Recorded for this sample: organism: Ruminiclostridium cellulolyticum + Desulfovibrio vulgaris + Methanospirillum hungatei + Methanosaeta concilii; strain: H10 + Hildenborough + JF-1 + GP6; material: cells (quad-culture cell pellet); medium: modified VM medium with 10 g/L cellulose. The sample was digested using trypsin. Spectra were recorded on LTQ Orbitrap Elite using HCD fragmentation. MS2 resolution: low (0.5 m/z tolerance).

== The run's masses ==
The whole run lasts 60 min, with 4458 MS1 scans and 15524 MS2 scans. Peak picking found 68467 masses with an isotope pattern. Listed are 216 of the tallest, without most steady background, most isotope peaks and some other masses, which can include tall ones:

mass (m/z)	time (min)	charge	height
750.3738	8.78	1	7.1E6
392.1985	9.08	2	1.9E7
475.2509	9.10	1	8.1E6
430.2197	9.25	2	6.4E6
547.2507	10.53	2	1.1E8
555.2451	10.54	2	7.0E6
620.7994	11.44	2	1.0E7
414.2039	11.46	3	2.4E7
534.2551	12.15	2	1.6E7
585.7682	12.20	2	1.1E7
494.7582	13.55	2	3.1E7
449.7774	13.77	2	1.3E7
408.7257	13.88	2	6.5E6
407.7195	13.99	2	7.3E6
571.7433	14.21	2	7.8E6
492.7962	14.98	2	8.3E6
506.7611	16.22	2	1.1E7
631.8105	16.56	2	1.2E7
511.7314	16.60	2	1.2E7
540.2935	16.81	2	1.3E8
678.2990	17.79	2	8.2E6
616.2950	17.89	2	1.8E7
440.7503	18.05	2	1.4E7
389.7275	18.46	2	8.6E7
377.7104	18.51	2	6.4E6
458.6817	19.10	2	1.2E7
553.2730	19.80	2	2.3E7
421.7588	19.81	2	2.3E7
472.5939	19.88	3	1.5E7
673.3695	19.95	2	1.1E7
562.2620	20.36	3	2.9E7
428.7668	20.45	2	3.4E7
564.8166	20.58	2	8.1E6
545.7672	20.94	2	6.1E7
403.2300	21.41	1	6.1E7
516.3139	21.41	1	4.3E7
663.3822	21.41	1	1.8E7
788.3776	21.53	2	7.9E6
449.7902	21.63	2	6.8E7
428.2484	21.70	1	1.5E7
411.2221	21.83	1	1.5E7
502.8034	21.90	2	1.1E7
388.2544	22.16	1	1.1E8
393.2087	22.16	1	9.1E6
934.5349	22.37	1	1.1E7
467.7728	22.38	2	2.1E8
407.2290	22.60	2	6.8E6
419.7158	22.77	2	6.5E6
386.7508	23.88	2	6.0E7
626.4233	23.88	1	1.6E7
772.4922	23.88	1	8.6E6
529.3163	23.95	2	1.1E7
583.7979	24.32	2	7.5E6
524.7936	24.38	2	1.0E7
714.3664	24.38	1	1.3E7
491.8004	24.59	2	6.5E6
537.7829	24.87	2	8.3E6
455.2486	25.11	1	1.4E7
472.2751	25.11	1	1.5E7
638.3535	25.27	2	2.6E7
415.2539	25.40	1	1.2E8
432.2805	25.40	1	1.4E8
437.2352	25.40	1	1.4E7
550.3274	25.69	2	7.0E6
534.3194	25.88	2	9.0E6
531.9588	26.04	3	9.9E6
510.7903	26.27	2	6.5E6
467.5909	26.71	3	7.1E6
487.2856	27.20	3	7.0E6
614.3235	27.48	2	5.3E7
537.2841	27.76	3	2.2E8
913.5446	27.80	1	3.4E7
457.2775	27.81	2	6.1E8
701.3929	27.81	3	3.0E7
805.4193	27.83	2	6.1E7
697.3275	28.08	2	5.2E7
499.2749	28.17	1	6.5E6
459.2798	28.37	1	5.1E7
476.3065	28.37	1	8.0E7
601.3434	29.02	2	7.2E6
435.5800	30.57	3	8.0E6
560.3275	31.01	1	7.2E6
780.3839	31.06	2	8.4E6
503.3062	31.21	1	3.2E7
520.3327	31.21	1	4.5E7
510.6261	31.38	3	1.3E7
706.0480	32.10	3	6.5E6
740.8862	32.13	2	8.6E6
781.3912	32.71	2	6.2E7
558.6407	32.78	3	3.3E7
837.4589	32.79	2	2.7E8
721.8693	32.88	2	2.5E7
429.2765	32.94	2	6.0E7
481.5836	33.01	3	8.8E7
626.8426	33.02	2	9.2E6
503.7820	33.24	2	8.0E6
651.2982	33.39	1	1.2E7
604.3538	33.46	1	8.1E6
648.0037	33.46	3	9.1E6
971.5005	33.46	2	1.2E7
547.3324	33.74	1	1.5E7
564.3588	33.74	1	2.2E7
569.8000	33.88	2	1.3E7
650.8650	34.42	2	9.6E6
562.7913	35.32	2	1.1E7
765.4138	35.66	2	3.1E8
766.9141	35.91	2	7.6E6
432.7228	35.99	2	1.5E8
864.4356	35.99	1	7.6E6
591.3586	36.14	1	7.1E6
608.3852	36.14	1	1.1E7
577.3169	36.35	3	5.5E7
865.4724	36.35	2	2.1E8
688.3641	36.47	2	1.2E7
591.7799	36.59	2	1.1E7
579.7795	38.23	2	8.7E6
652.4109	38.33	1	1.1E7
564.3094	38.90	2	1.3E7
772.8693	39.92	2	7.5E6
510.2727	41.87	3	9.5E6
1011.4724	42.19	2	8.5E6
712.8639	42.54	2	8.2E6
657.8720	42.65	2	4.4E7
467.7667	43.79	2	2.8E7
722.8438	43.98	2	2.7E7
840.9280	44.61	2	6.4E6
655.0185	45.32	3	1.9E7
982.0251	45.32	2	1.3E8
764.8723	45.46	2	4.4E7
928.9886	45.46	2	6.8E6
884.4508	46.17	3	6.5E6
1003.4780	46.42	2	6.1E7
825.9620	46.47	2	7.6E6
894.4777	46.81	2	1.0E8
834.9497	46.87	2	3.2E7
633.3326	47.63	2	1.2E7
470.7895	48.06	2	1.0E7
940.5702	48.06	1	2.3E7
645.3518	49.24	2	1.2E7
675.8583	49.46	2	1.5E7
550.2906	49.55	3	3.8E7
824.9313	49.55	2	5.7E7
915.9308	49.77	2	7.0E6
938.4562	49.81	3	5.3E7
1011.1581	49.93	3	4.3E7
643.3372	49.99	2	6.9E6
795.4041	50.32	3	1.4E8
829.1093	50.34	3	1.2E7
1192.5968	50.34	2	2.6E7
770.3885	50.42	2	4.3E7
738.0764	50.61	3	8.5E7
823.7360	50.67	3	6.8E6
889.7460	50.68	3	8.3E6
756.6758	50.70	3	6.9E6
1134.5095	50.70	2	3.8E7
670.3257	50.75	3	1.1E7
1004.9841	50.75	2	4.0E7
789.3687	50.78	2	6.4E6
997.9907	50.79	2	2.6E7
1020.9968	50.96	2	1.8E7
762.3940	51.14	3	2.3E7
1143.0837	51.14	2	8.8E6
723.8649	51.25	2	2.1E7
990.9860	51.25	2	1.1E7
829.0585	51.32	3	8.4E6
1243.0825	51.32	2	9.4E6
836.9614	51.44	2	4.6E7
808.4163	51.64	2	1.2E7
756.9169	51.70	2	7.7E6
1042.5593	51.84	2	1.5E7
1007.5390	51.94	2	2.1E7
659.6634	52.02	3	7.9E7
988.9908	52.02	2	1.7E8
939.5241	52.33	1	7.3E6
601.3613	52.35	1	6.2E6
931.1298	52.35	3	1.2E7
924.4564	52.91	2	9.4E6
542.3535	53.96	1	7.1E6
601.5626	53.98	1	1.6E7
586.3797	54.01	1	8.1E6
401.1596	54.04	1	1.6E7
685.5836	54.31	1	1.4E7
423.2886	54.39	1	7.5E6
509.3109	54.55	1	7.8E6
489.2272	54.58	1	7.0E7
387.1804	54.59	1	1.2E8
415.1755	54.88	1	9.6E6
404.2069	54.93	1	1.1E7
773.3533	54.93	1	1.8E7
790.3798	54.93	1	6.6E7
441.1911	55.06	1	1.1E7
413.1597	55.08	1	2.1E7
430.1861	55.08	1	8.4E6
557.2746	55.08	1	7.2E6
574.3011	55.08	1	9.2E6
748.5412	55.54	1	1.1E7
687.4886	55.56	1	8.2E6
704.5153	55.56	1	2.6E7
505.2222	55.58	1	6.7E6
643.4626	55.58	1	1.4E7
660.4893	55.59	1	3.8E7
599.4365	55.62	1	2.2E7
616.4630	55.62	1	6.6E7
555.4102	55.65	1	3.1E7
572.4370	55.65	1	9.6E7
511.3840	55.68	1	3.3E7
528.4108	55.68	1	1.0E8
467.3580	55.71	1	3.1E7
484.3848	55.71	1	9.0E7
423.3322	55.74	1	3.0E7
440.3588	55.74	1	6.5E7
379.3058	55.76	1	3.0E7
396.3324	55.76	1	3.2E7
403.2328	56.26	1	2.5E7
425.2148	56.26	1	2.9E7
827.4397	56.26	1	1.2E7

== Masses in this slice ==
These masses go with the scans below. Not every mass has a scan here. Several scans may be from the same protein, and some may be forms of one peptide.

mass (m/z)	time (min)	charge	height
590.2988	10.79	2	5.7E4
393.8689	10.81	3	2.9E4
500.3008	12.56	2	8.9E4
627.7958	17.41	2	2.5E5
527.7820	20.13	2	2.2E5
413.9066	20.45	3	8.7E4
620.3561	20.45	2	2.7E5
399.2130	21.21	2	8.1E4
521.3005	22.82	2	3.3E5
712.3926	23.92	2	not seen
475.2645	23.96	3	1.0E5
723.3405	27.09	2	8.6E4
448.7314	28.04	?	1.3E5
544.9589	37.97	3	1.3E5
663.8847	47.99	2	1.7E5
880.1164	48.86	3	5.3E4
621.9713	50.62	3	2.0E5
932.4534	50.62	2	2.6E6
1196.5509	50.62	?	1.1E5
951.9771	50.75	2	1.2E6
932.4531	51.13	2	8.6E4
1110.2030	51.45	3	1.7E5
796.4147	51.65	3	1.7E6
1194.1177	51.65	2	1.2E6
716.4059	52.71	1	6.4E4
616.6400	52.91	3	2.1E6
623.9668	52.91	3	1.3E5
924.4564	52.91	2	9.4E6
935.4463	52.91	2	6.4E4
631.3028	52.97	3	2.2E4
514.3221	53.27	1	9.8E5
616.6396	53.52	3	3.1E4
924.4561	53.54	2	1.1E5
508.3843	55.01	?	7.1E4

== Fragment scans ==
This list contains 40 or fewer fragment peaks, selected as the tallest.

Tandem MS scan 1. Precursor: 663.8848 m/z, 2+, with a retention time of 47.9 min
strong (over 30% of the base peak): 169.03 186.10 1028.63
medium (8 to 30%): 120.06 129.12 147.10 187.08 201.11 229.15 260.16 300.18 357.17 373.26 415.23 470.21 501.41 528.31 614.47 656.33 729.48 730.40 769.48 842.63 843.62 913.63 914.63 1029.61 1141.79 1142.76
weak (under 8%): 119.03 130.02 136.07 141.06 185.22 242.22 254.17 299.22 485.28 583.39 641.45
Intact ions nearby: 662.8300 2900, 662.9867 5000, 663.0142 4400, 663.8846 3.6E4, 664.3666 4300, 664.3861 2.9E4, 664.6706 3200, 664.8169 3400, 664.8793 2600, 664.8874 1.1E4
Peaks accounted for: 129.12 [y1-H2O] | 147.10 [y1] | 169.03 [b2-NH3] | 186.10 [b2] | 242.22 [y2-H2O] | 260.16 [y2] | 299.22 [b3] | 373.26 [y3] | 485.28 [b5] | 501.41 [y4] | 614.47 [y5] | 729.48 [y6] | 730.40 [y6 isotope] | 842.63 [y7] | 843.62 [y7 isotope] | 913.63 [y8] | 914.63 [y8 isotope] | 1028.63 [y9] | 1029.61 [y9 isotope] | 1141.79 [y10] | 1142.76 [y10 isotope]
Candidate sequences: {"GQIDAIDLQLLK": 0.98}
Protein: Carbohydrate binding family 6 (Ccel_1234, B8I0L5)

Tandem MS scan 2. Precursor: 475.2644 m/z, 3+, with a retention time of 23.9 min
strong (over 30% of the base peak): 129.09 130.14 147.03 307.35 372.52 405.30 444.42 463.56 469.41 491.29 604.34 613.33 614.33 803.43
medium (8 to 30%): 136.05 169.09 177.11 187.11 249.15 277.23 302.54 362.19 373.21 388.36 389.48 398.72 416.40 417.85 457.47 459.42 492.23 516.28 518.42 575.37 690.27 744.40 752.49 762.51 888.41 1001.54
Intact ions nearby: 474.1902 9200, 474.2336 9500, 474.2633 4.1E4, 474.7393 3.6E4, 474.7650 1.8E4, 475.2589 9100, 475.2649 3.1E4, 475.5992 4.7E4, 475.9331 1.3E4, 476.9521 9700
Peaks accounted for: 129.09 [y1-H2O] | 136.05 [Y immonium] | 147.03 [y1] | 362.19 [y3] | 405.30 [b3] | 416.40 [y8-H2O++] | 469.41 [precursor-H2O+++] | 491.29 [y4] | 492.23 [y4 isotope] | 518.42 [b4] | 575.37 [b5] | 604.34 [y5] | 744.40 [y7-H2O] | 762.51 [y7] | 1001.54 [y10-H2O]
Candidate sequences: {"KYLLGSGTIENTK": 0.99}
Protein: Carbohydrate binding family 6 (Ccel_1234, B8I0L5)

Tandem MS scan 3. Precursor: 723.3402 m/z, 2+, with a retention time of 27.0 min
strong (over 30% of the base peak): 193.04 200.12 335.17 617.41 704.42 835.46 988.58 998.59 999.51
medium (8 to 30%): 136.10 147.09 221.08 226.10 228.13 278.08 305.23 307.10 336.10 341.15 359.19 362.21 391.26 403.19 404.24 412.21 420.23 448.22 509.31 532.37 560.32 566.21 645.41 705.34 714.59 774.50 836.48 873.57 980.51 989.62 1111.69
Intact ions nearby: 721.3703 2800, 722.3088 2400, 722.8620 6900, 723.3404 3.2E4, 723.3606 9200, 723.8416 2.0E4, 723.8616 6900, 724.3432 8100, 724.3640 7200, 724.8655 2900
Peaks accounted for: 136.10 [Y immonium] | 147.09 [y1] | 193.04 [a2] | 221.08 [b2] | 305.23 [y3] | 307.10 [a3] | 335.17 [b3] | 362.21 [y4] | 420.23 [a4] | 448.22 [b4] | 560.32 [y6] | 617.41 [y7] | 704.42 [y8] | 705.34 [y8 isotope] | 714.59 [precursor-H2O++] | 835.46 [y9] | 836.48 [y9 isotope] | 980.51 [y10-H2O] | 998.59 [y10] | 999.51 [y10 isotope] | 1111.69 [y11]
Candidate sequences: {"GYNIYMSGPTGTGK": 0.99}
Protein: endopeptidase La (Ccel_0802, B8I823)

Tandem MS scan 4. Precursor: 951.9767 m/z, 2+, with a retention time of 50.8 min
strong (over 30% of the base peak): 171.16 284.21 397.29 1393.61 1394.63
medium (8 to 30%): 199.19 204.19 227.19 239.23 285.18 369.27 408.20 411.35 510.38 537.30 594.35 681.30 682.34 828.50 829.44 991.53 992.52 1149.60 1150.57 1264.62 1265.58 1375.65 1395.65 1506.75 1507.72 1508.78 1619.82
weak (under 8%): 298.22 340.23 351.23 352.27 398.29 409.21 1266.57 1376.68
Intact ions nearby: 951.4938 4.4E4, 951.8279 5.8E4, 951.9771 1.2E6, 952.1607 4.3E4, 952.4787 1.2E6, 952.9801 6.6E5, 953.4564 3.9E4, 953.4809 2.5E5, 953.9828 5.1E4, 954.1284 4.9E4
Peaks accounted for: 171.16 [b2] | 204.19 [y2] | 284.21 [b3] | 351.23 [y3] | 369.27 [a4] | 397.29 [b4] | 398.29 [b4 isotope] | 408.20 [y4] | 409.21 [y4 isotope] | 510.38 [b5] | 537.30 [y5] | 594.35 [y6] | 681.30 [y7] | 682.34 [y7 isotope] | 828.50 [y8] | 829.44 [y8 isotope] | 991.53 [y9] | 992.52 [y9 isotope] | 1149.60 [y11] | 1150.57 [y11 isotope] | 1264.62 [y12] | 1265.58 [y12 isotope] | 1375.65 [y13-H2O] | 1393.61 [y13] | 1394.63 [y13 isotope] | 1506.75 [y14] | 1507.72 [y14 isotope] | 1619.82 [y15]
Candidate sequences: {"AVLLLEDGTYFSGEGFGK": 0.99}
Protein: Carbamoyl phosphate synthase small chain (carA, B8I8A7)

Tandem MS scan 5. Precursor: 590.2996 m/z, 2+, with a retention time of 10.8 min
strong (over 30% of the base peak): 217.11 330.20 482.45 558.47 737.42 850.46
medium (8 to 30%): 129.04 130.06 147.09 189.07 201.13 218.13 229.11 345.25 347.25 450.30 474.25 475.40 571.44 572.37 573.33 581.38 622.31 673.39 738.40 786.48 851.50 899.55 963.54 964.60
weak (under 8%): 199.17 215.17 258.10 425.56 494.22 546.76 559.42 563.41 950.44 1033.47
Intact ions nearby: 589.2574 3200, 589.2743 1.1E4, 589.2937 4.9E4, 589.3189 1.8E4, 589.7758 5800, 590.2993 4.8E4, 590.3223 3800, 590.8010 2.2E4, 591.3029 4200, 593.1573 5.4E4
Peaks accounted for: 129.04 [y1-H2O] | 147.09 [y1] | 189.07 [a2] | 199.17 [b2-H2O] | 217.11 [b2] | 258.10 [y2-H2O] | 330.20 [b3] | 347.25 [y3] | 482.45 [y8++] | 494.22 [y4] | 546.76 [y9++] | 558.47 [b5] | 559.42 [b5 isotope] | 581.38 [precursor-H2O++] | 622.31 [y5] | 737.42 [y6] | 738.40 [y6 isotope] | 850.46 [y7] | 851.50 [y7 isotope] | 963.54 [y8] | 964.60 [y8 isotope] | 1033.47 [b9]
Candidate sequences: {"SELIDKM(+15.99)AEK": 0.99}
Protein: Histone family protein DNA-binding protein (Ccel_3085, B8I051)

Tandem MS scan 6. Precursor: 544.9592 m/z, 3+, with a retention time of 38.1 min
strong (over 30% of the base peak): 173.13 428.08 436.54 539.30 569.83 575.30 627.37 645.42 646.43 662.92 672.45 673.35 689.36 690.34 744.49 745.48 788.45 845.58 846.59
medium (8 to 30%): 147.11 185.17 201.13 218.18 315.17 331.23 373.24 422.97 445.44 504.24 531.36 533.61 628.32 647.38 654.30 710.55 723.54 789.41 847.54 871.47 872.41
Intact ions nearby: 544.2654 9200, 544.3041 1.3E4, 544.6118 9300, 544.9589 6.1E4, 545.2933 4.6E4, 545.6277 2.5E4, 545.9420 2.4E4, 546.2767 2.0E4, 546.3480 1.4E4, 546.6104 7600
Peaks accounted for: 147.11 [y1] | 201.13 [y2-NH3] | 218.18 [y2] | 331.23 [y3] | 373.24 [b3] | 445.44 [b8++] | 504.24 [b4] | 531.36 [y5] | 539.30 [precursor-H2O+++] | 575.30 [b5] | 645.42 [y6] | 646.43 [y6 isotope] | 689.36 [b6] | 690.34 [b6 isotope] | 744.49 [y7] | 745.48 [y7 isotope] | 788.45 [b7] | 789.41 [b7 isotope] | 845.58 [y8] | 846.59 [y8 isotope] | 871.47 [b8-H2O] | 872.41 [b8-NH3]
Candidate sequences: {"KEDMANVTVNSLLAK": 0.99}
Protein: YbbR family protein (Ccel_1202, B8I0I4)

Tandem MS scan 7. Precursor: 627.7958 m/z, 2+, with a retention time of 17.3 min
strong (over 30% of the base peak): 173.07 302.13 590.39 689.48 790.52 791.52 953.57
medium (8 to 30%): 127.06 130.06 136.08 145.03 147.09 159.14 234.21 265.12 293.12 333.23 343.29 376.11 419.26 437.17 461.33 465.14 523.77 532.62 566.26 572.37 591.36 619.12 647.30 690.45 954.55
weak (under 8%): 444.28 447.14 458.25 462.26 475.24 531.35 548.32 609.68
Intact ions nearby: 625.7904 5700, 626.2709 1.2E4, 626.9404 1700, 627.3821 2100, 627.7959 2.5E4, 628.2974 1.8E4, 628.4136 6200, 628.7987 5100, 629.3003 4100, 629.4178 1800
Peaks accounted for: 130.06 [y1-NH3] | 136.08 [Y immonium] | 145.03 [a2] | 147.09 [y1] | 173.07 [b2] | 234.21 [y2] | 302.13 [b3] | 333.23 [y3] | 437.17 [a4] | 444.28 [y4-NH3] | 447.14 [b4-H2O] | 461.33 [y4] | 462.26 [y4 isotope] | 465.14 [b4] | 548.32 [b5-H2O] | 566.26 [b5] | 572.37 [y5-H2O] | 590.39 [y5] | 591.36 [y5 isotope] | 619.12 [precursor-H2O++] | 647.30 [b6-H2O] | 689.48 [y6] | 690.45 [y6 isotope] | 790.52 [y7] | 791.52 [y7 isotope] | 953.57 [y8] | 954.55 [y8 isotope]
Candidate sequences: {"GDEYTVEQVSK": 0.99}
Protein: Acetolactate synthase small subunit (Ccel_3436, B8I1T9)

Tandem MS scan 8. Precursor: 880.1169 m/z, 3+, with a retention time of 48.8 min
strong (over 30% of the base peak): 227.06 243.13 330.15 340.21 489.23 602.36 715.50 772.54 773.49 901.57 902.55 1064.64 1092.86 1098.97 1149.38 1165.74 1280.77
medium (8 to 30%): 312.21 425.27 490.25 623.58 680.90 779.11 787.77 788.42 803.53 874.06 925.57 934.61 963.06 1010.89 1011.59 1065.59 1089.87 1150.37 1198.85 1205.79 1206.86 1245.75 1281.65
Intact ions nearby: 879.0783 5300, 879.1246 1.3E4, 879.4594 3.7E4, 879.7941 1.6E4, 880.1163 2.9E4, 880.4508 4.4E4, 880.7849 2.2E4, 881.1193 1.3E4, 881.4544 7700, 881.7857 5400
Peaks accounted for: 243.13 [b2] | 312.21 [b3-H2O] | 330.15 [b3] | 425.27 [b4-H2O] | 489.23 [y4] | 490.25 [y4 isotope] | 602.36 [y5] | 623.58 [b11++] | 715.50 [y6] | 772.54 [y7] | 773.49 [y7 isotope] | 779.11 [b14-H2O++] | 901.57 [y8] | 902.55 [y8 isotope] | 1064.64 [y9] | 1065.59 [y9 isotope] | 1098.97 [y19++] | 1165.74 [y10] | 1198.85 [y21++] | 1245.75 [b11] | 1280.77 [y11] | 1281.65 [y11 isotope]
Candidate sequences: {"LESLPFKNTSQLDTYEGIIGQER": 0.99}
Protein: endopeptidase La (Ccel_0802, B8I823)

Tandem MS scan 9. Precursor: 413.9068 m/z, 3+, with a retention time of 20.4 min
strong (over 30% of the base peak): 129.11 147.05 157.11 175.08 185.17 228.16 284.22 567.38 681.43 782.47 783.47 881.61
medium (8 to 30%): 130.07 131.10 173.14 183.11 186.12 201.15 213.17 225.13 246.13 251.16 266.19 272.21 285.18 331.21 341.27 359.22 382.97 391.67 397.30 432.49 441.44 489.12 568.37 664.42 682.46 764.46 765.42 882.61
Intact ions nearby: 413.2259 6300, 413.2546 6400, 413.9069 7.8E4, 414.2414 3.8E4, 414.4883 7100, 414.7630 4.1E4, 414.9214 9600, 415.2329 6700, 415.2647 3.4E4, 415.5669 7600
Peaks accounted for: 129.11 [y1-H2O] | 147.05 [y1 or a2] | 157.11 [b2-H2O] | 175.08 [b2] | 228.16 [b3-H2O or y6+++] | 246.13 [b3] | 266.19 [y2-H2O] | 284.22 [y2] | 331.21 [a4] | 341.27 [y6++ or b4-H2O] | 359.22 [b4] | 382.97 [y7-H2O++] | 391.67 [y7++] | 397.30 [y3] | 432.49 [y8-H2O++] | 441.44 [y8++] | 567.38 [y5] | 568.37 [y5 isotope] | 664.42 [y6-NH3] | 681.43 [y6] | 682.46 [y6 isotope] | 764.46 [y7-H2O] | 765.42 [y7-NH3] | 782.47 [y7] | 783.47 [y7 isotope] | 881.61 [y8] | 882.61 [y8 isotope]
Candidate sequences: {"SSAIVTNGLIHK": 0.99}
Protein: Inositol-1-monophosphatase (Ccel_2471, B8I634)

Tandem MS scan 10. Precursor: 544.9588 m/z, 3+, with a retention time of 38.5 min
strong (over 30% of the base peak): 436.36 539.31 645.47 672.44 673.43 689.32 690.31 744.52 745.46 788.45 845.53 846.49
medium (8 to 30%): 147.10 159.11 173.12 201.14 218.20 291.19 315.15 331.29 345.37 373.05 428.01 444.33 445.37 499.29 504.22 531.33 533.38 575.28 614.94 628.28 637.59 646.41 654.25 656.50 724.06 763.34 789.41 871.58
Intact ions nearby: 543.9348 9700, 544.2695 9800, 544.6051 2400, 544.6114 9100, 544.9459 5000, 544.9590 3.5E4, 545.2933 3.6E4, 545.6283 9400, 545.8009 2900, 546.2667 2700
The same precursor as scan 6 and at about the same time. Recurring here: scan 6's b8++, y1, y2, y3, y5, y6, y7 and y8.
Peaks accounted for: 147.10 [y1] | 201.14 [y2-NH3] | 218.20 [y2] | 331.29 [y3] | 345.37 [b6++] | 373.05 [y7++ or b3] | 436.36 [b8-H2O++] | 444.33 [y4] | 445.37 [b8++] | 504.22 [b4] | 531.33 [y5] | 539.31 [precursor-H2O+++] | 575.28 [b5] | 645.47 [y6] | 646.41 [y6 isotope] | 689.32 [b6] | 690.31 [b6 isotope] | 744.52 [y7] | 745.46 [y7 isotope] | 788.45 [b7] | 789.41 [b7 isotope] | 845.53 [y8] | 846.49 [y8 isotope]
Candidate sequences: {"KEDMANVTVNSLLAK": 0.99}
Protein: YbbR family protein (Ccel_1202, B8I0I4)

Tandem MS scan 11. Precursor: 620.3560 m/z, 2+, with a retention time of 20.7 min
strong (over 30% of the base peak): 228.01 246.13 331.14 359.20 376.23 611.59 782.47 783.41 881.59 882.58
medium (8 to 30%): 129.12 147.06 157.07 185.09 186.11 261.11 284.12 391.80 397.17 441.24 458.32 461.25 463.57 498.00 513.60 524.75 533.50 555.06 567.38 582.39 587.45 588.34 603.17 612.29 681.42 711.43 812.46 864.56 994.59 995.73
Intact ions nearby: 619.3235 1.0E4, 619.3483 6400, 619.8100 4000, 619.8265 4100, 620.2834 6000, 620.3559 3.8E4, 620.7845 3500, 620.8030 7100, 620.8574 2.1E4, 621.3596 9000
The same neutral mass as scan 9, at another charge and at about the same time. The peaks in common include that scan's b4, y2, y3, y5, y6, y7, y7++ and y8.
Peaks accounted for: 129.12 [y1-H2O] | 147.06 [a2 or y1] | 157.07 [b2-H2O] | 246.13 [b3] | 284.12 [y2] | 359.20 [b4] | 391.80 [y7++] | 397.17 [y3] | 441.24 [y8++ or b5-NH3] | 458.32 [b5] | 498.00 [y9++] | 533.50 [y10++] | 567.38 [y5] | 611.59 [precursor-H2O++] | 681.42 [y6] | 782.47 [y7] | 783.41 [y7 isotope] | 864.56 [y8-NH3] | 881.59 [y8] | 882.58 [y8 isotope] | 994.59 [y9] | 995.73 [y9 isotope]
Candidate sequences: {"SSAIVTNGLIHK": 0.99}
Protein: Inositol-1-monophosphatase (Ccel_2471, B8I634)

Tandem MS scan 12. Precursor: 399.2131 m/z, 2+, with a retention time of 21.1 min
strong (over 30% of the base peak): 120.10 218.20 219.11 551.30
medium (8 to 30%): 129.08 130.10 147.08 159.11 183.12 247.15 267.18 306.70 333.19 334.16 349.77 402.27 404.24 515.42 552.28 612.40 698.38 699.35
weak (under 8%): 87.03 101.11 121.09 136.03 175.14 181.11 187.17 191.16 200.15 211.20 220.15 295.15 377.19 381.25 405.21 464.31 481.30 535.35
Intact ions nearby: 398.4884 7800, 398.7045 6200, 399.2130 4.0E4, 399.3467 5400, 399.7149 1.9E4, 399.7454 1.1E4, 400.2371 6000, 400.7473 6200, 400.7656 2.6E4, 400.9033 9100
Peaks accounted for: 120.10 [F immonium] | 129.08 [y1-H2O] | 147.08 [y1] | 200.15 [y2-H2O] | 218.20 [y2] | 219.11 [a2] | 247.15 [b2] | 267.18 [y5-H2O++] | 333.19 [y3] | 349.77 [y6++] | 377.19 [b3-NH3] | 404.24 [y4] | 551.30 [y5] | 552.28 [y5 isotope] | 698.38 [y6] | 699.35 [y6 isotope]
Candidate sequences: {"VFFADAK": 0.99}
Protein: Single-stranded DNA-binding protein (Ccel_3087, B8I053)

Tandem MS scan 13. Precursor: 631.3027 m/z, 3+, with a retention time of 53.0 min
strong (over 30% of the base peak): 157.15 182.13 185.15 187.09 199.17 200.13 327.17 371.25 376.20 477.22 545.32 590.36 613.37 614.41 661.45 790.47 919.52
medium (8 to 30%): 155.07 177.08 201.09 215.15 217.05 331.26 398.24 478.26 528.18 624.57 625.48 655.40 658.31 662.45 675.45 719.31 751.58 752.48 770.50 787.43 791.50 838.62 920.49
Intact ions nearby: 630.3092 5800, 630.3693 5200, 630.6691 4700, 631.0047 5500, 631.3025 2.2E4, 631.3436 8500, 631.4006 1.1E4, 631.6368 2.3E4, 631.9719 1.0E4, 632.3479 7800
Peaks accounted for: 185.15 [a2] | 327.17 [b3] | 331.26 [y7++] | 376.20 [y4] | 398.24 [b4] | 477.22 [y5] | 478.26 [y5 isotope] | 528.18 [b5-NH3] | 545.32 [b5] | 590.36 [y6] | 625.48 [precursor-H2O+++] | 658.31 [b6] | 661.45 [y7] | 662.45 [y7 isotope] | 787.43 [b7] | 790.47 [y8] | 791.50 [y8 isotope] | 919.52 [y9] | 920.49 [y9 isotope]
Candidate sequences: {"(+27.99)-ALNAM(+15.99)LESVEEALTGGDK": 0.65}
Protein: Histone family protein DNA-binding protein (Ccel_3085, B8I051), if the peptide is right

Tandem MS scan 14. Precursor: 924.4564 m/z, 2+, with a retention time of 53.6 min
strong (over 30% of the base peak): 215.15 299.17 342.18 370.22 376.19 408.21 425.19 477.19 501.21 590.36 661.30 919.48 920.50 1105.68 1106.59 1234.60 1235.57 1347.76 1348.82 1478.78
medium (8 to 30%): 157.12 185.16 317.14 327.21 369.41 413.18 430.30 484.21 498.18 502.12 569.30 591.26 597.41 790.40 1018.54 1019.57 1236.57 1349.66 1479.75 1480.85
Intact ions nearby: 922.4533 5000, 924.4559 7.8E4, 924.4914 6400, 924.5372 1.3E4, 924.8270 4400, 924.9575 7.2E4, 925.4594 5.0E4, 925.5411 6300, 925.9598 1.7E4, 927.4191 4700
Peaks accounted for: 157.12 [a2] | 185.16 [b2] | 299.17 [b3] | 370.22 [b4] | 376.19 [y4] | 477.19 [y5] | 484.21 [b5-NH3] | 501.21 [b5] | 590.36 [y6] | 591.26 [y6 isotope] | 597.41 [b6-NH3] | 661.30 [y7] | 790.40 [y8] | 919.48 [y9] | 920.50 [y9 isotope] | 1018.54 [y10] | 1019.57 [y10 isotope] | 1105.68 [y11] | 1106.59 [y11 isotope] | 1234.60 [y12] | 1235.57 [y12 isotope] | 1347.76 [y13] | 1348.82 [y13 isotope] | 1478.78 [y14] | 1479.75 [y14 isotope]
Candidate sequences: {"ALNAMLESVEEALTGGDK": 0.99}
Protein: Histone family protein DNA-binding protein (Ccel_3085, B8I051)

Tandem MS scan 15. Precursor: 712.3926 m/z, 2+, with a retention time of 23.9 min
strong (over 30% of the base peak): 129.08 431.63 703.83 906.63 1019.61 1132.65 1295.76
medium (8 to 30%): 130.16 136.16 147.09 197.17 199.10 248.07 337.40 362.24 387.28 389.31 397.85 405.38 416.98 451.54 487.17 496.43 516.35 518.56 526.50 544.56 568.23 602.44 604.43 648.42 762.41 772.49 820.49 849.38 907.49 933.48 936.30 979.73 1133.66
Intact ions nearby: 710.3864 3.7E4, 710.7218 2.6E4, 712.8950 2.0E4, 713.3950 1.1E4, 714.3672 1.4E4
The same neutral mass as scan 2, in a different charge state and at about the same time. The peaks in common include scan 2's b3, b4, y1, y3, y5 and y7.
Peaks accounted for: 129.08 [y1-H2O] | 136.16 [Y immonium] | 147.09 [y1] | 362.24 [y3] | 387.28 [b3-H2O] | 405.38 [b3] | 518.56 [b4] | 604.43 [y5] | 648.42 [y12++] | 703.83 [precursor-H2O++] | 762.41 [y7] | 820.49 [b8] | 849.38 [y8] | 906.63 [y9] | 907.49 [y9 isotope] | 933.48 [b9] | 1019.61 [y10] | 1132.65 [y11] | 1133.66 [y11 isotope] | 1295.76 [y12]
Candidate sequences: {"KYLLGSGTIENTK": 0.99}
Protein: Carbohydrate binding family 6 (Ccel_1234, B8I0L5)

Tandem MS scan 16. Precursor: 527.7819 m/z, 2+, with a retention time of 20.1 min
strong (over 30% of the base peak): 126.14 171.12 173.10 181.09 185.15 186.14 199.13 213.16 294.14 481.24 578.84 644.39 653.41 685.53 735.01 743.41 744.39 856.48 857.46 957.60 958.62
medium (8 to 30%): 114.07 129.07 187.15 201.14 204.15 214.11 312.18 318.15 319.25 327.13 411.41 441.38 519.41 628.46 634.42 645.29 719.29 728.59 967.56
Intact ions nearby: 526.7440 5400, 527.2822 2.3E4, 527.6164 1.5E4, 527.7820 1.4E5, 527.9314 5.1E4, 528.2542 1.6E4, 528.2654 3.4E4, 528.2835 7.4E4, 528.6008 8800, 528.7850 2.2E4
Peaks accounted for: 129.07 [y1-H2O] | 171.12 [a2] | 181.09 [b2-H2O] | 199.13 [b2] | 204.15 [y2] | 294.14 [b3-H2O] | 312.18 [b3] | 318.15 [y3] | 411.41 [b4] | 481.24 [y4] | 644.39 [y5] | 645.29 [y5 isotope] | 743.41 [y6] | 744.39 [y6 isotope] | 856.48 [y7] | 857.46 [y7 isotope] | 957.60 [y8] | 958.62 [y8 isotope]
Candidate sequences: {"PTIVYYNGK": 0.99}
Protein: Carbohydrate binding family 6 (Ccel_1234, B8I0L5)

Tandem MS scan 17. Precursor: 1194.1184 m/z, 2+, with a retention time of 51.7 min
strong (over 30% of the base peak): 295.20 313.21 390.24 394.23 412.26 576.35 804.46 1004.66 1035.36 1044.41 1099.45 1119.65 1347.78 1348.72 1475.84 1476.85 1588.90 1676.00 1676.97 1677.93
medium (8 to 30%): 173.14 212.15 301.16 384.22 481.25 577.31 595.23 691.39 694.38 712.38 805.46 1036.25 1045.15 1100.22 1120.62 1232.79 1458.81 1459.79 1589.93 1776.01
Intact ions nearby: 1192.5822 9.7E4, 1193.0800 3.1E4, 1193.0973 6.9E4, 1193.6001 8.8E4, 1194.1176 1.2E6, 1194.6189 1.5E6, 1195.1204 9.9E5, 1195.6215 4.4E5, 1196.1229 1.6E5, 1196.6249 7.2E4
Peaks accounted for: 173.14 [b2] | 301.16 [b3] | 390.24 [y4] | 576.35 [y6] | 577.31 [y6 isotope] | 595.23 [b6-H2O] | 691.39 [y7] | 694.38 [b7-H2O] | 712.38 [b7] | 804.46 [y8] | 805.46 [y8 isotope] | 1004.66 [y10] | 1044.41 [y20++] | 1119.65 [y11] | 1120.62 [y11 isotope] | 1232.79 [y12] | 1347.78 [y13] | 1348.72 [y13 isotope] | 1458.81 [y14-NH3] | 1459.79 [y14-NH3 isotope] | 1475.84 [y14] | 1476.85 [y14 isotope] | 1588.90 [y15] | 1589.93 [y15 isotope] | 1676.00 [y16] | 1676.97 [y16 isotope]
Candidate sequences: {"TAQPNTVSIQDIDTVLDSVGSVK": 0.99}
Protein: YbbR family protein (Ccel_1202, B8I0I4)

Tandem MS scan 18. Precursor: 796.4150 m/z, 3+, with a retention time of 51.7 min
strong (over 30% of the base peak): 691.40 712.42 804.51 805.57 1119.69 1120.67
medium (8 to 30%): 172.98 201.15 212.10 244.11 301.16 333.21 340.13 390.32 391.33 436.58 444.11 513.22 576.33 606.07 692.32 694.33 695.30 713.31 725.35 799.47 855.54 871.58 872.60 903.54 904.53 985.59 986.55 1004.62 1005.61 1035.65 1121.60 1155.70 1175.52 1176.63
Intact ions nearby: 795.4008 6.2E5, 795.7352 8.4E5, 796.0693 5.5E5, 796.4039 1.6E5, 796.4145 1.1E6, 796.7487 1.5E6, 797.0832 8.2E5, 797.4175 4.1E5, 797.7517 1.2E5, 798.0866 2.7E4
The same neutral mass as scan 17, in a different charge state and at about the same time. Recurring here: that scan's b3, b7, y4, y6, y7, y8, y10 and y11.
Peaks accounted for: 301.16 [b3] | 333.21 [y3] | 390.32 [y4] | 576.33 [y6] | 691.40 [y7] | 692.32 [y7 isotope] | 694.33 [b7-H2O] | 712.42 [b7] | 713.31 [b7 isotope] | 799.47 [b8] | 804.51 [y8] | 805.57 [y8 isotope] | 903.54 [y9] | 904.53 [y9 isotope] | 986.55 [y10-H2O or y19-H2O++] | 1004.62 [y10] | 1005.61 [y10 isotope] | 1119.69 [y11] | 1120.67 [y11 isotope] | 1155.70 [b11]
Candidate sequences: {"TAQPNTVSIQDIDTVLDSVGSVK": 0.99}
Protein: YbbR family protein (Ccel_1202, B8I0I4)

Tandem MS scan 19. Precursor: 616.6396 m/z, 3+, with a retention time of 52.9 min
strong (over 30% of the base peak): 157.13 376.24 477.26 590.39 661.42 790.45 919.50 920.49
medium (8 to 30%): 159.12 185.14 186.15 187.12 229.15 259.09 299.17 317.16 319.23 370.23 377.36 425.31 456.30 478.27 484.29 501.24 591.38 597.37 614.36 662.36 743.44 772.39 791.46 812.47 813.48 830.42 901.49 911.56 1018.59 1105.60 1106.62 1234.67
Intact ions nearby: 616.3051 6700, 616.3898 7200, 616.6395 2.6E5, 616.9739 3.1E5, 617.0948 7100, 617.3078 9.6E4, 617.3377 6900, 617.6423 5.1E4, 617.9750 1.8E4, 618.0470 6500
Same neutral mass as scan 14, in a different charge state. Shared peaks include scan 14's y5, y6, y7, y8, y9, y10, y11 and y12.
Peaks accounted for: 157.13 [a2] | 185.14 [b2] | 299.17 [b3] | 319.23 [y3] | 370.23 [b4] | 376.24 [y4] | 377.36 [y4 isotope] | 456.30 [b9-H2O++] | 477.26 [y5] | 478.27 [y5 isotope] | 484.29 [b5-NH3] | 501.24 [b5] | 590.39 [y6] | 591.38 [y6 isotope] | 597.37 [b6-NH3] | 614.36 [b6] | 661.42 [y7] | 662.36 [y7 isotope] | 743.44 [b7] | 772.39 [y8-H2O] | 790.45 [y8] | 791.46 [y8 isotope] | 812.47 [b8-H2O] | 830.42 [b8] | 901.49 [y9-H2O or a9] | 911.56 [b9-H2O] | 919.50 [y9] | 920.49 [y9 isotope] | 1018.59 [y10] | 1105.60 [y11] | 1106.62 [y11 isotope] | 1234.67 [y12]
Candidate sequences: {"ALNAMLESVEEALTGGDK": 0.99}
Protein: Histone family protein DNA-binding protein (Ccel_3085, B8I051)

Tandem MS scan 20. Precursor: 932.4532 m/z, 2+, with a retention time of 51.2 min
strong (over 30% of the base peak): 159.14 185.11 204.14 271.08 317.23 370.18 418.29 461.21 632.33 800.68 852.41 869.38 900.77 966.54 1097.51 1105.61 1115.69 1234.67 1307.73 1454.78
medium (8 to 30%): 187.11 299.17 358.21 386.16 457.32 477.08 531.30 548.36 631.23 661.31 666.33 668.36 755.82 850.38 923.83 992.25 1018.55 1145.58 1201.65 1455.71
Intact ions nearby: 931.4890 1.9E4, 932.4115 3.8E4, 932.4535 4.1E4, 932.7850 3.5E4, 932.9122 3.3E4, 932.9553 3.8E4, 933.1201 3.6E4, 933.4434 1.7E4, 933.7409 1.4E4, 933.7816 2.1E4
Compared with scan 14, the neutral mass is about 15.99 Da heavier. The peaks in common include that scan's b2, b3, b4, y5, y7, y10, y11 and y12.
Peaks accounted for: 185.11 [b2] | 271.08 [a3] | 299.17 [b3] | 358.21 [y4-H2O] | 370.18 [b4] | 477.08 [y5] | 661.31 [y7] | 923.83 [precursor-H2O++] | 1018.55 [y10] | 1105.61 [y11] | 1234.67 [y12]
Candidate sequences: {"ALNAM(+15.99)LESVEEALTGGDK": 0.90}
Protein: Histone family protein DNA-binding protein (Ccel_3085, B8I051)

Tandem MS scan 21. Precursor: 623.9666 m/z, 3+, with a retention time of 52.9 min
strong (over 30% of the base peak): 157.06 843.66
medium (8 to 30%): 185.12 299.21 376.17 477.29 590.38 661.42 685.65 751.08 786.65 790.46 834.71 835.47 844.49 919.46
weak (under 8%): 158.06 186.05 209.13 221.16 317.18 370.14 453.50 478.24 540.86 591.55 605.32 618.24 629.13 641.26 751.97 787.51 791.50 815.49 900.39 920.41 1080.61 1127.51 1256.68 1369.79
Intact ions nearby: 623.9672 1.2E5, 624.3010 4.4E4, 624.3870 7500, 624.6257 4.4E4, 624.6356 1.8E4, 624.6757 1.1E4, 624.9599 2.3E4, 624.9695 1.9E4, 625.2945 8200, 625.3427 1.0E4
Compared with scan 14, this peptide measures about 21.98 Da heavier. The peaks in common include that scan's b3, b4, y4, y5, y6, y7, y8 and y9. Shifted by that mass: that scan's y12 to 1256.68, y13 to 1369.79.
Peaks accounted for: 157.06 [a2] | 185.12 [b2] | 299.21 [b3] | 370.14 [b4] | 376.17 [y4] | 477.29 [y5] | 478.24 [y5 isotope] | 540.86 [b10++] | 590.38 [y6] | 591.55 [y6 isotope] | 605.32 [b11++] | 618.24 [precursor-H2O+++] | 629.13 [y12++] | 661.42 [y7] | 685.65 [y13++] | 751.08 [y14++] | 786.65 [y15++] | 790.46 [y8] | 791.50 [y8 isotope] | 834.71 [y16-H2O++] | 843.66 [y16++] | 919.46 [y9] | 920.41 [y9 isotope] | 1080.61 [b10] | 1256.68 [y12] | 1369.79 [y13]
Candidate sequences: {"ALNAMLESVEEALTGGDK plus a sodium ion in place of a proton (+21.982 Da), site not determined": 0.90}
Protein: Histone family protein DNA-binding protein (Ccel_3085, B8I051)

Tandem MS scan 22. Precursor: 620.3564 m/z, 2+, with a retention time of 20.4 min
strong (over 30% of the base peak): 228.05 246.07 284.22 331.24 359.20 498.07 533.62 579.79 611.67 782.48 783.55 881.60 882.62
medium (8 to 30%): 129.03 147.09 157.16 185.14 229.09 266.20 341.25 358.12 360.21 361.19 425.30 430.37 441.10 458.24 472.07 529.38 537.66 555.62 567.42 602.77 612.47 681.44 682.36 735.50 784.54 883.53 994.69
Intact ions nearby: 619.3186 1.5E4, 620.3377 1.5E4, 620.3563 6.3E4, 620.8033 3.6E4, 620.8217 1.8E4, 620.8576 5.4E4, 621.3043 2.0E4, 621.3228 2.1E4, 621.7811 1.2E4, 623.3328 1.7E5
Same neutral mass as scan 9, in a different charge state and at about the same time. The peaks in common include scan 9's b3, b4, y2, y5, y6, y7 and y8.
Peaks accounted for: 147.09 [a2 or y1] | 157.16 [b2-H2O] | 228.05 [b3-H2O] | 246.07 [b3] | 266.20 [y2-H2O] | 284.22 [y2] | 331.24 [a4] | 341.25 [b4-H2O] | 359.20 [b4] | 360.21 [b4 isotope] | 430.37 [a5] | 458.24 [b5] | 498.07 [y9++] | 533.62 [y10++] | 567.42 [y5] | 611.67 [precursor-H2O++] | 681.44 [y6] | 682.36 [y6 isotope] | 782.48 [y7] | 783.55 [y7 isotope] | 881.60 [y8] | 882.62 [y8 isotope] | 994.69 [y9]
Candidate sequences: {"SSAIVTNGLIHK": 0.99}
Protein: Inositol-1-monophosphatase (Ccel_2471, B8I634)

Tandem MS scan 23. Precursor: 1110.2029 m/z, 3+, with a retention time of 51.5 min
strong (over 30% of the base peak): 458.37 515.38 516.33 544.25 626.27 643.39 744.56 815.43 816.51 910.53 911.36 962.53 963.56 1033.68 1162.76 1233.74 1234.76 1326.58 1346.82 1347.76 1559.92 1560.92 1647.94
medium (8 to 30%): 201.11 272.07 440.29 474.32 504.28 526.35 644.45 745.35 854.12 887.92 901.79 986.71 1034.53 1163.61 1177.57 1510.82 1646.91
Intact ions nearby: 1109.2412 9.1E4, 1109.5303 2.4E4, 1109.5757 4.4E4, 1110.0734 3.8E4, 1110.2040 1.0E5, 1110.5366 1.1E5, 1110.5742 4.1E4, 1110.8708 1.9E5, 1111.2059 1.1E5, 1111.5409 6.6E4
Peaks accounted for: 440.29 [y4-H2O] | 458.37 [y4] | 515.38 [y5] | 526.35 [b6-H2O] | 544.25 [b6] | 643.39 [b7 or y6] | 744.56 [y7] | 815.43 [y8] | 816.51 [y8 isotope] | 854.12 [b16++] | 901.79 [b17-H2O++] | 910.53 [b17++] | 962.53 [y9] | 963.56 [y9 isotope] | 1033.68 [y10] | 1034.53 [y10 isotope] | 1162.76 [y11] | 1163.61 [y11 isotope] | 1233.74 [y12] | 1234.76 [y12 isotope] | 1346.82 [y13] | 1347.76 [y13 isotope]
Candidate sequences: {"SAEANAVNNN(+0.98)SLNYENLYIAEAFATQGPTLK": 0.20, "SAEANAVN(+0.98)NNSLNYENLYIAEAFATQGPTLK": 0.15, "SAEANAVNNNSLNYENLYIAEAFATQ(+0.98)GPTLK": 0.15, "SAEANAVNN(+0.98)NSLNYENLYIAEAFATQGPTLK": 0.15}
The site of the modification is ambiguous.
Protein: Large ribosomal subunit protein uL22 (rplV, B8I7Y4), if the peptide is right

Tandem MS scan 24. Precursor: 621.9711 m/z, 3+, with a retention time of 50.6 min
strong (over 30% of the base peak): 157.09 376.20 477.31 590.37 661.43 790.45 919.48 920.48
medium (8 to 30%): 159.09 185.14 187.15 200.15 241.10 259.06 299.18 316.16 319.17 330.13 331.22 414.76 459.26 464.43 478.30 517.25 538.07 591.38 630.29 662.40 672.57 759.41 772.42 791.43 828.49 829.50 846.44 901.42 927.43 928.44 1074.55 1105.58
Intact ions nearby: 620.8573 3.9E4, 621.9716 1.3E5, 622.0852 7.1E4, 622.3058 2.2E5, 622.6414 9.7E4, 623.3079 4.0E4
The same neutral mass as scan 20, at another charge. The peaks in common include scan 20's b2, b3, y5, y7 and y11.
Peaks accounted for: 157.09 [a2] | 185.14 [b2] | 299.18 [b3] | 319.17 [y3] | 331.22 [y7++] | 376.20 [y4] | 459.26 [y5-H2O] | 464.43 [b9-H2O++] | 477.31 [y5] | 478.30 [y5 isotope] | 517.25 [b5] | 538.07 [b10++] | 590.37 [y6] | 591.38 [y6 isotope] | 630.29 [b6] | 661.43 [y7] | 662.40 [y7 isotope] | 759.41 [b7] | 772.42 [y8-H2O] | 790.45 [y8] | 791.43 [y8 isotope] | 828.49 [b8-H2O] | 829.50 [b8-H2O isotope] | 846.44 [b8] | 901.42 [y9-H2O] | 919.48 [y9] | 920.48 [y9 isotope] | 1074.55 [b10] | 1105.58 [y11]
Candidate sequences: {"ALNAM(+15.99)LESVEEALTGGDK": 0.99}
Protein: Histone family protein DNA-binding protein (Ccel_3085, B8I051)

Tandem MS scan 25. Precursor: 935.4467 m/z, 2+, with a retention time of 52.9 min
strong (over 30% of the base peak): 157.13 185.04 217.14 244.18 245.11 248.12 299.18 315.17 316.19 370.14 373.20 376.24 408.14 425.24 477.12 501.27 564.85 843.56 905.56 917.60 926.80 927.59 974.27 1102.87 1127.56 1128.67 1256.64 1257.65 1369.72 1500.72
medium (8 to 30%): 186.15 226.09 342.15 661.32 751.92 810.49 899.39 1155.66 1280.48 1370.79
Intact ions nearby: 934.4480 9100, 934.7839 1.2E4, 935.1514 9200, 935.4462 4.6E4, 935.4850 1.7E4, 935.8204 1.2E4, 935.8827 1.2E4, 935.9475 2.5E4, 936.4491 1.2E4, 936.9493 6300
Same neutral mass as scan 21, in a different charge state and at about the same time. A modification may sit on another residue here, which would move the fragments between the two sites. The peaks in common include scan 21's b3, b4, y4, y5, y7, y12, y13 and y16++.
Peaks accounted for: 157.13 [a2] | 185.04 [b2] | 244.18 [y2-H2O] | 299.18 [b3] | 342.15 [a4] | 370.14 [b4] | 376.24 [y4] | 477.12 [y5] | 501.27 [b5] | 661.32 [y7] | 843.56 [y16++] | 926.80 [precursor-H2O++] | 1127.56 [y11] | 1128.67 [y11 isotope] | 1256.64 [y12] | 1257.65 [y12 isotope] | 1280.48 [b12] | 1369.72 [y13] | 1370.79 [y13 isotope] | 1500.72 [y14]
Candidate sequences: {"ALNAMLESVEEALTGGDK and a sodium ion in place of a proton (+21.982 Da), position not fixed by the fragments": 0.90}
Protein: Histone family protein DNA-binding protein (Ccel_3085, B8I051)

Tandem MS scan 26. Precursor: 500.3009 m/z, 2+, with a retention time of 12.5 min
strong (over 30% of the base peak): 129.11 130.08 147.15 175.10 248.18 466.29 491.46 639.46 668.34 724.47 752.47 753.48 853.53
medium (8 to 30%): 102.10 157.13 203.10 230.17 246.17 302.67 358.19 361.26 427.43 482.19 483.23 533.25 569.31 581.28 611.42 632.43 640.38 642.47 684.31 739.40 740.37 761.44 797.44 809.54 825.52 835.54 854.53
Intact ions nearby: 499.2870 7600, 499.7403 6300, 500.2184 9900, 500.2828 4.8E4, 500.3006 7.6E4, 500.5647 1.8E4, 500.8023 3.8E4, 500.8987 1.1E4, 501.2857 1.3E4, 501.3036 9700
Peaks accounted for: 129.11 [y1-H2O] | 147.15 [y1] | 230.17 [y2-H2O] | 248.18 [y2] | 358.19 [b3] | 361.26 [y3] | 427.43 [b8++] | 491.46 [precursor-H2O++] | 611.42 [a6] | 639.46 [b6] | 640.38 [b6 isotope] | 642.47 [y6] | 752.47 [b7] | 753.48 [b7 isotope] | 825.52 [a8] | 835.54 [b8-H2O] | 853.53 [b8] | 854.53 [b8 isotope]
Candidate sequences: {"SNRPALLTK": 0.99}
Protein: Large ribosomal subunit protein uL22 (rplV, B8I7Y4)

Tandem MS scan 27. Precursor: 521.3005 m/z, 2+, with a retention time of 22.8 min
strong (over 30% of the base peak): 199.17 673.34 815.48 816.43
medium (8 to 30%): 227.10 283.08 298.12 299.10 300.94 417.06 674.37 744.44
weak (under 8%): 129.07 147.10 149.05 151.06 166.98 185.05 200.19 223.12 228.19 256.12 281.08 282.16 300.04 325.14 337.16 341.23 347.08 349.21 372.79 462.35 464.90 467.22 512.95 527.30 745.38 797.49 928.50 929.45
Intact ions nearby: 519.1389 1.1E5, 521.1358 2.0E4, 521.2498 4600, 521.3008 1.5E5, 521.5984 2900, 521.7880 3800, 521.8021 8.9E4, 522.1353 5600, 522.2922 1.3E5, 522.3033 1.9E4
Peaks accounted for: 129.07 [y1-H2O] | 147.10 [y1] | 199.17 [a2] | 227.10 [b2] | 298.12 [b3] | 337.16 [y6++] | 341.23 [a4] | 349.21 [y3] | 462.35 [y4] | 464.90 [y9++] | 673.34 [y6] | 674.37 [y6 isotope] | 744.44 [y7] | 745.38 [y7 isotope] | 797.49 [y8-H2O] | 815.48 [y8] | 816.43 [y8 isotope] | 928.50 [y9] | 929.45 [y9 isotope]
Candidate sequences: {"IIAAPNLSDK": 0.99}
Protein: LUD domain-containing protein (DVU_3032, Q726S4, Nitratidesulfovibrio vulgaris)

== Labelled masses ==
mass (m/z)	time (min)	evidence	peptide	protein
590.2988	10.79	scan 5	SELIDKM(+15.99)AEK	Histone family protein DNA-binding protein (B8I051)
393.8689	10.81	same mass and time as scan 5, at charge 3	SELIDKM(+15.99)AEK	Histone family protein DNA-binding protein (B8I051)
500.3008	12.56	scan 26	SNRPALLTK	rplV
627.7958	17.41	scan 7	GDEYTVEQVSK	Acetolactate synthase small subunit (B8I1T9)
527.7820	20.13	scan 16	PTIVYYNGK	Carbohydrate binding family 6 (B8I0L5)
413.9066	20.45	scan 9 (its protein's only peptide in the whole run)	SSAIVTNGLIHK	Inositol-1-monophosphatase (B8I634) (rests on one peptide)
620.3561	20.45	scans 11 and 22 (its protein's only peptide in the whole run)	SSAIVTNGLIHK	Inositol-1-monophosphatase (B8I634) (rests on one peptide)
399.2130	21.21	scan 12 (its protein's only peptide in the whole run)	VFFADAK	Single-stranded DNA-binding protein (B8I053) (rests on one peptide)
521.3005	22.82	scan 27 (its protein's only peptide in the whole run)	IIAAPNLSDK	LUD domain-containing protein (Q726S4) (rests on one peptide)
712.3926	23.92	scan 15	KYLLGSGTIENTK	Carbohydrate binding family 6 (B8I0L5)
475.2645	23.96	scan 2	KYLLGSGTIENTK	Carbohydrate binding family 6 (B8I0L5)
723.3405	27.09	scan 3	GYNIYMSGPTGTGK	endopeptidase La (B8I823)
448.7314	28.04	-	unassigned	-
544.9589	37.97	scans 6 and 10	KEDMANVTVNSLLAK	YbbR family protein (B8I0I4)
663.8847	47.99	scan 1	GQIDAIDLQLLK	Carbohydrate binding family 6 (B8I0L5)
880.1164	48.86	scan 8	LESLPFKNTSQLDTYEGIIGQER	endopeptidase La (B8I823)
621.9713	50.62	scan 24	ALNAM(+15.99)LESVEEALTGGDK	Histone family protein DNA-binding protein (B8I051)
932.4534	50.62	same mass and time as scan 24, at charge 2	ALNAM(+15.99)LESVEEALTGGDK	Histone family protein DNA-binding protein (B8I051)
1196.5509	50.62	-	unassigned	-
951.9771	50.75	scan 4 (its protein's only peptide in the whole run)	AVLLLEDGTYFSGEGFGK	carA (rests on one peptide)
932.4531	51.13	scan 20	ALNAM(+15.99)LESVEEALTGGDK	Histone family protein DNA-binding protein (B8I051)
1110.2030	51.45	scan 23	SAEANAVNNN(+0.98)SLNYENLYIAEAFATQGPTLK (only a guess)	rplV, if the peptide is right
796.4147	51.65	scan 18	TAQPNTVSIQDIDTVLDSVGSVK	YbbR family protein (B8I0I4)
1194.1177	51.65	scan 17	TAQPNTVSIQDIDTVLDSVGSVK	YbbR family protein (B8I0I4)
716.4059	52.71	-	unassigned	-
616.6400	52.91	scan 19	ALNAMLESVEEALTGGDK	Histone family protein DNA-binding protein (B8I051)
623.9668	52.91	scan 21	ALNAMLESVEEALTGGDK and a sodium ion in place of a proton (+21.982 Da), position not fixed by the fragments	Histone family protein DNA-binding protein (B8I051)
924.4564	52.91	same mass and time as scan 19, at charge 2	ALNAMLESVEEALTGGDK	Histone family protein DNA-binding protein (B8I051)
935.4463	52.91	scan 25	ALNAMLESVEEALTGGDK with a sodium ion in place of a proton (+21.982 Da); the site is not settled	Histone family protein DNA-binding protein (B8I051)
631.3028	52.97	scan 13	(+27.99)-ALNAM(+15.99)LESVEEALTGGDK (uncertain)	Histone family protein DNA-binding protein (B8I051), if the peptide is right
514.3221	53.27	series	likely a PEG-type polymer or detergent, one of a series with steps of C2H4O	-
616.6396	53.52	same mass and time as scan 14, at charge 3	ALNAMLESVEEALTGGDK	Histone family protein DNA-binding protein (B8I051)
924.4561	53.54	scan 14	ALNAMLESVEEALTGGDK	Histone family protein DNA-binding protein (B8I051)
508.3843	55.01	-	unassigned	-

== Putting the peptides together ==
- Scans 1, 2, 15 and 16: 3 peptides of Carbohydrate binding family 6 (Ccel_1234, B8I0L5). These scans cover residues 58-66 and 479-503 of its 536 residues.
- Scans 3 and 8: 2 peptides of endopeptidase La (Ccel_0802, B8I823). These scans cover residues 18-40 and 55-68 of its 801 residues.
- Scans 5, 14, 19, 20, 21, 24 and 25: 2 peptides of Histone family protein DNA-binding protein (Ccel_3085, B8I051). These scans cover residues 4-13 and 24-41 of its 91 residues. Scan 13 may belong here too.
- Scans 6, 10, 17 and 18: 2 peptides of YbbR family protein (Ccel_1202, B8I0I4). These scans cover residues 155-177 and 348-362 of its 414 residues.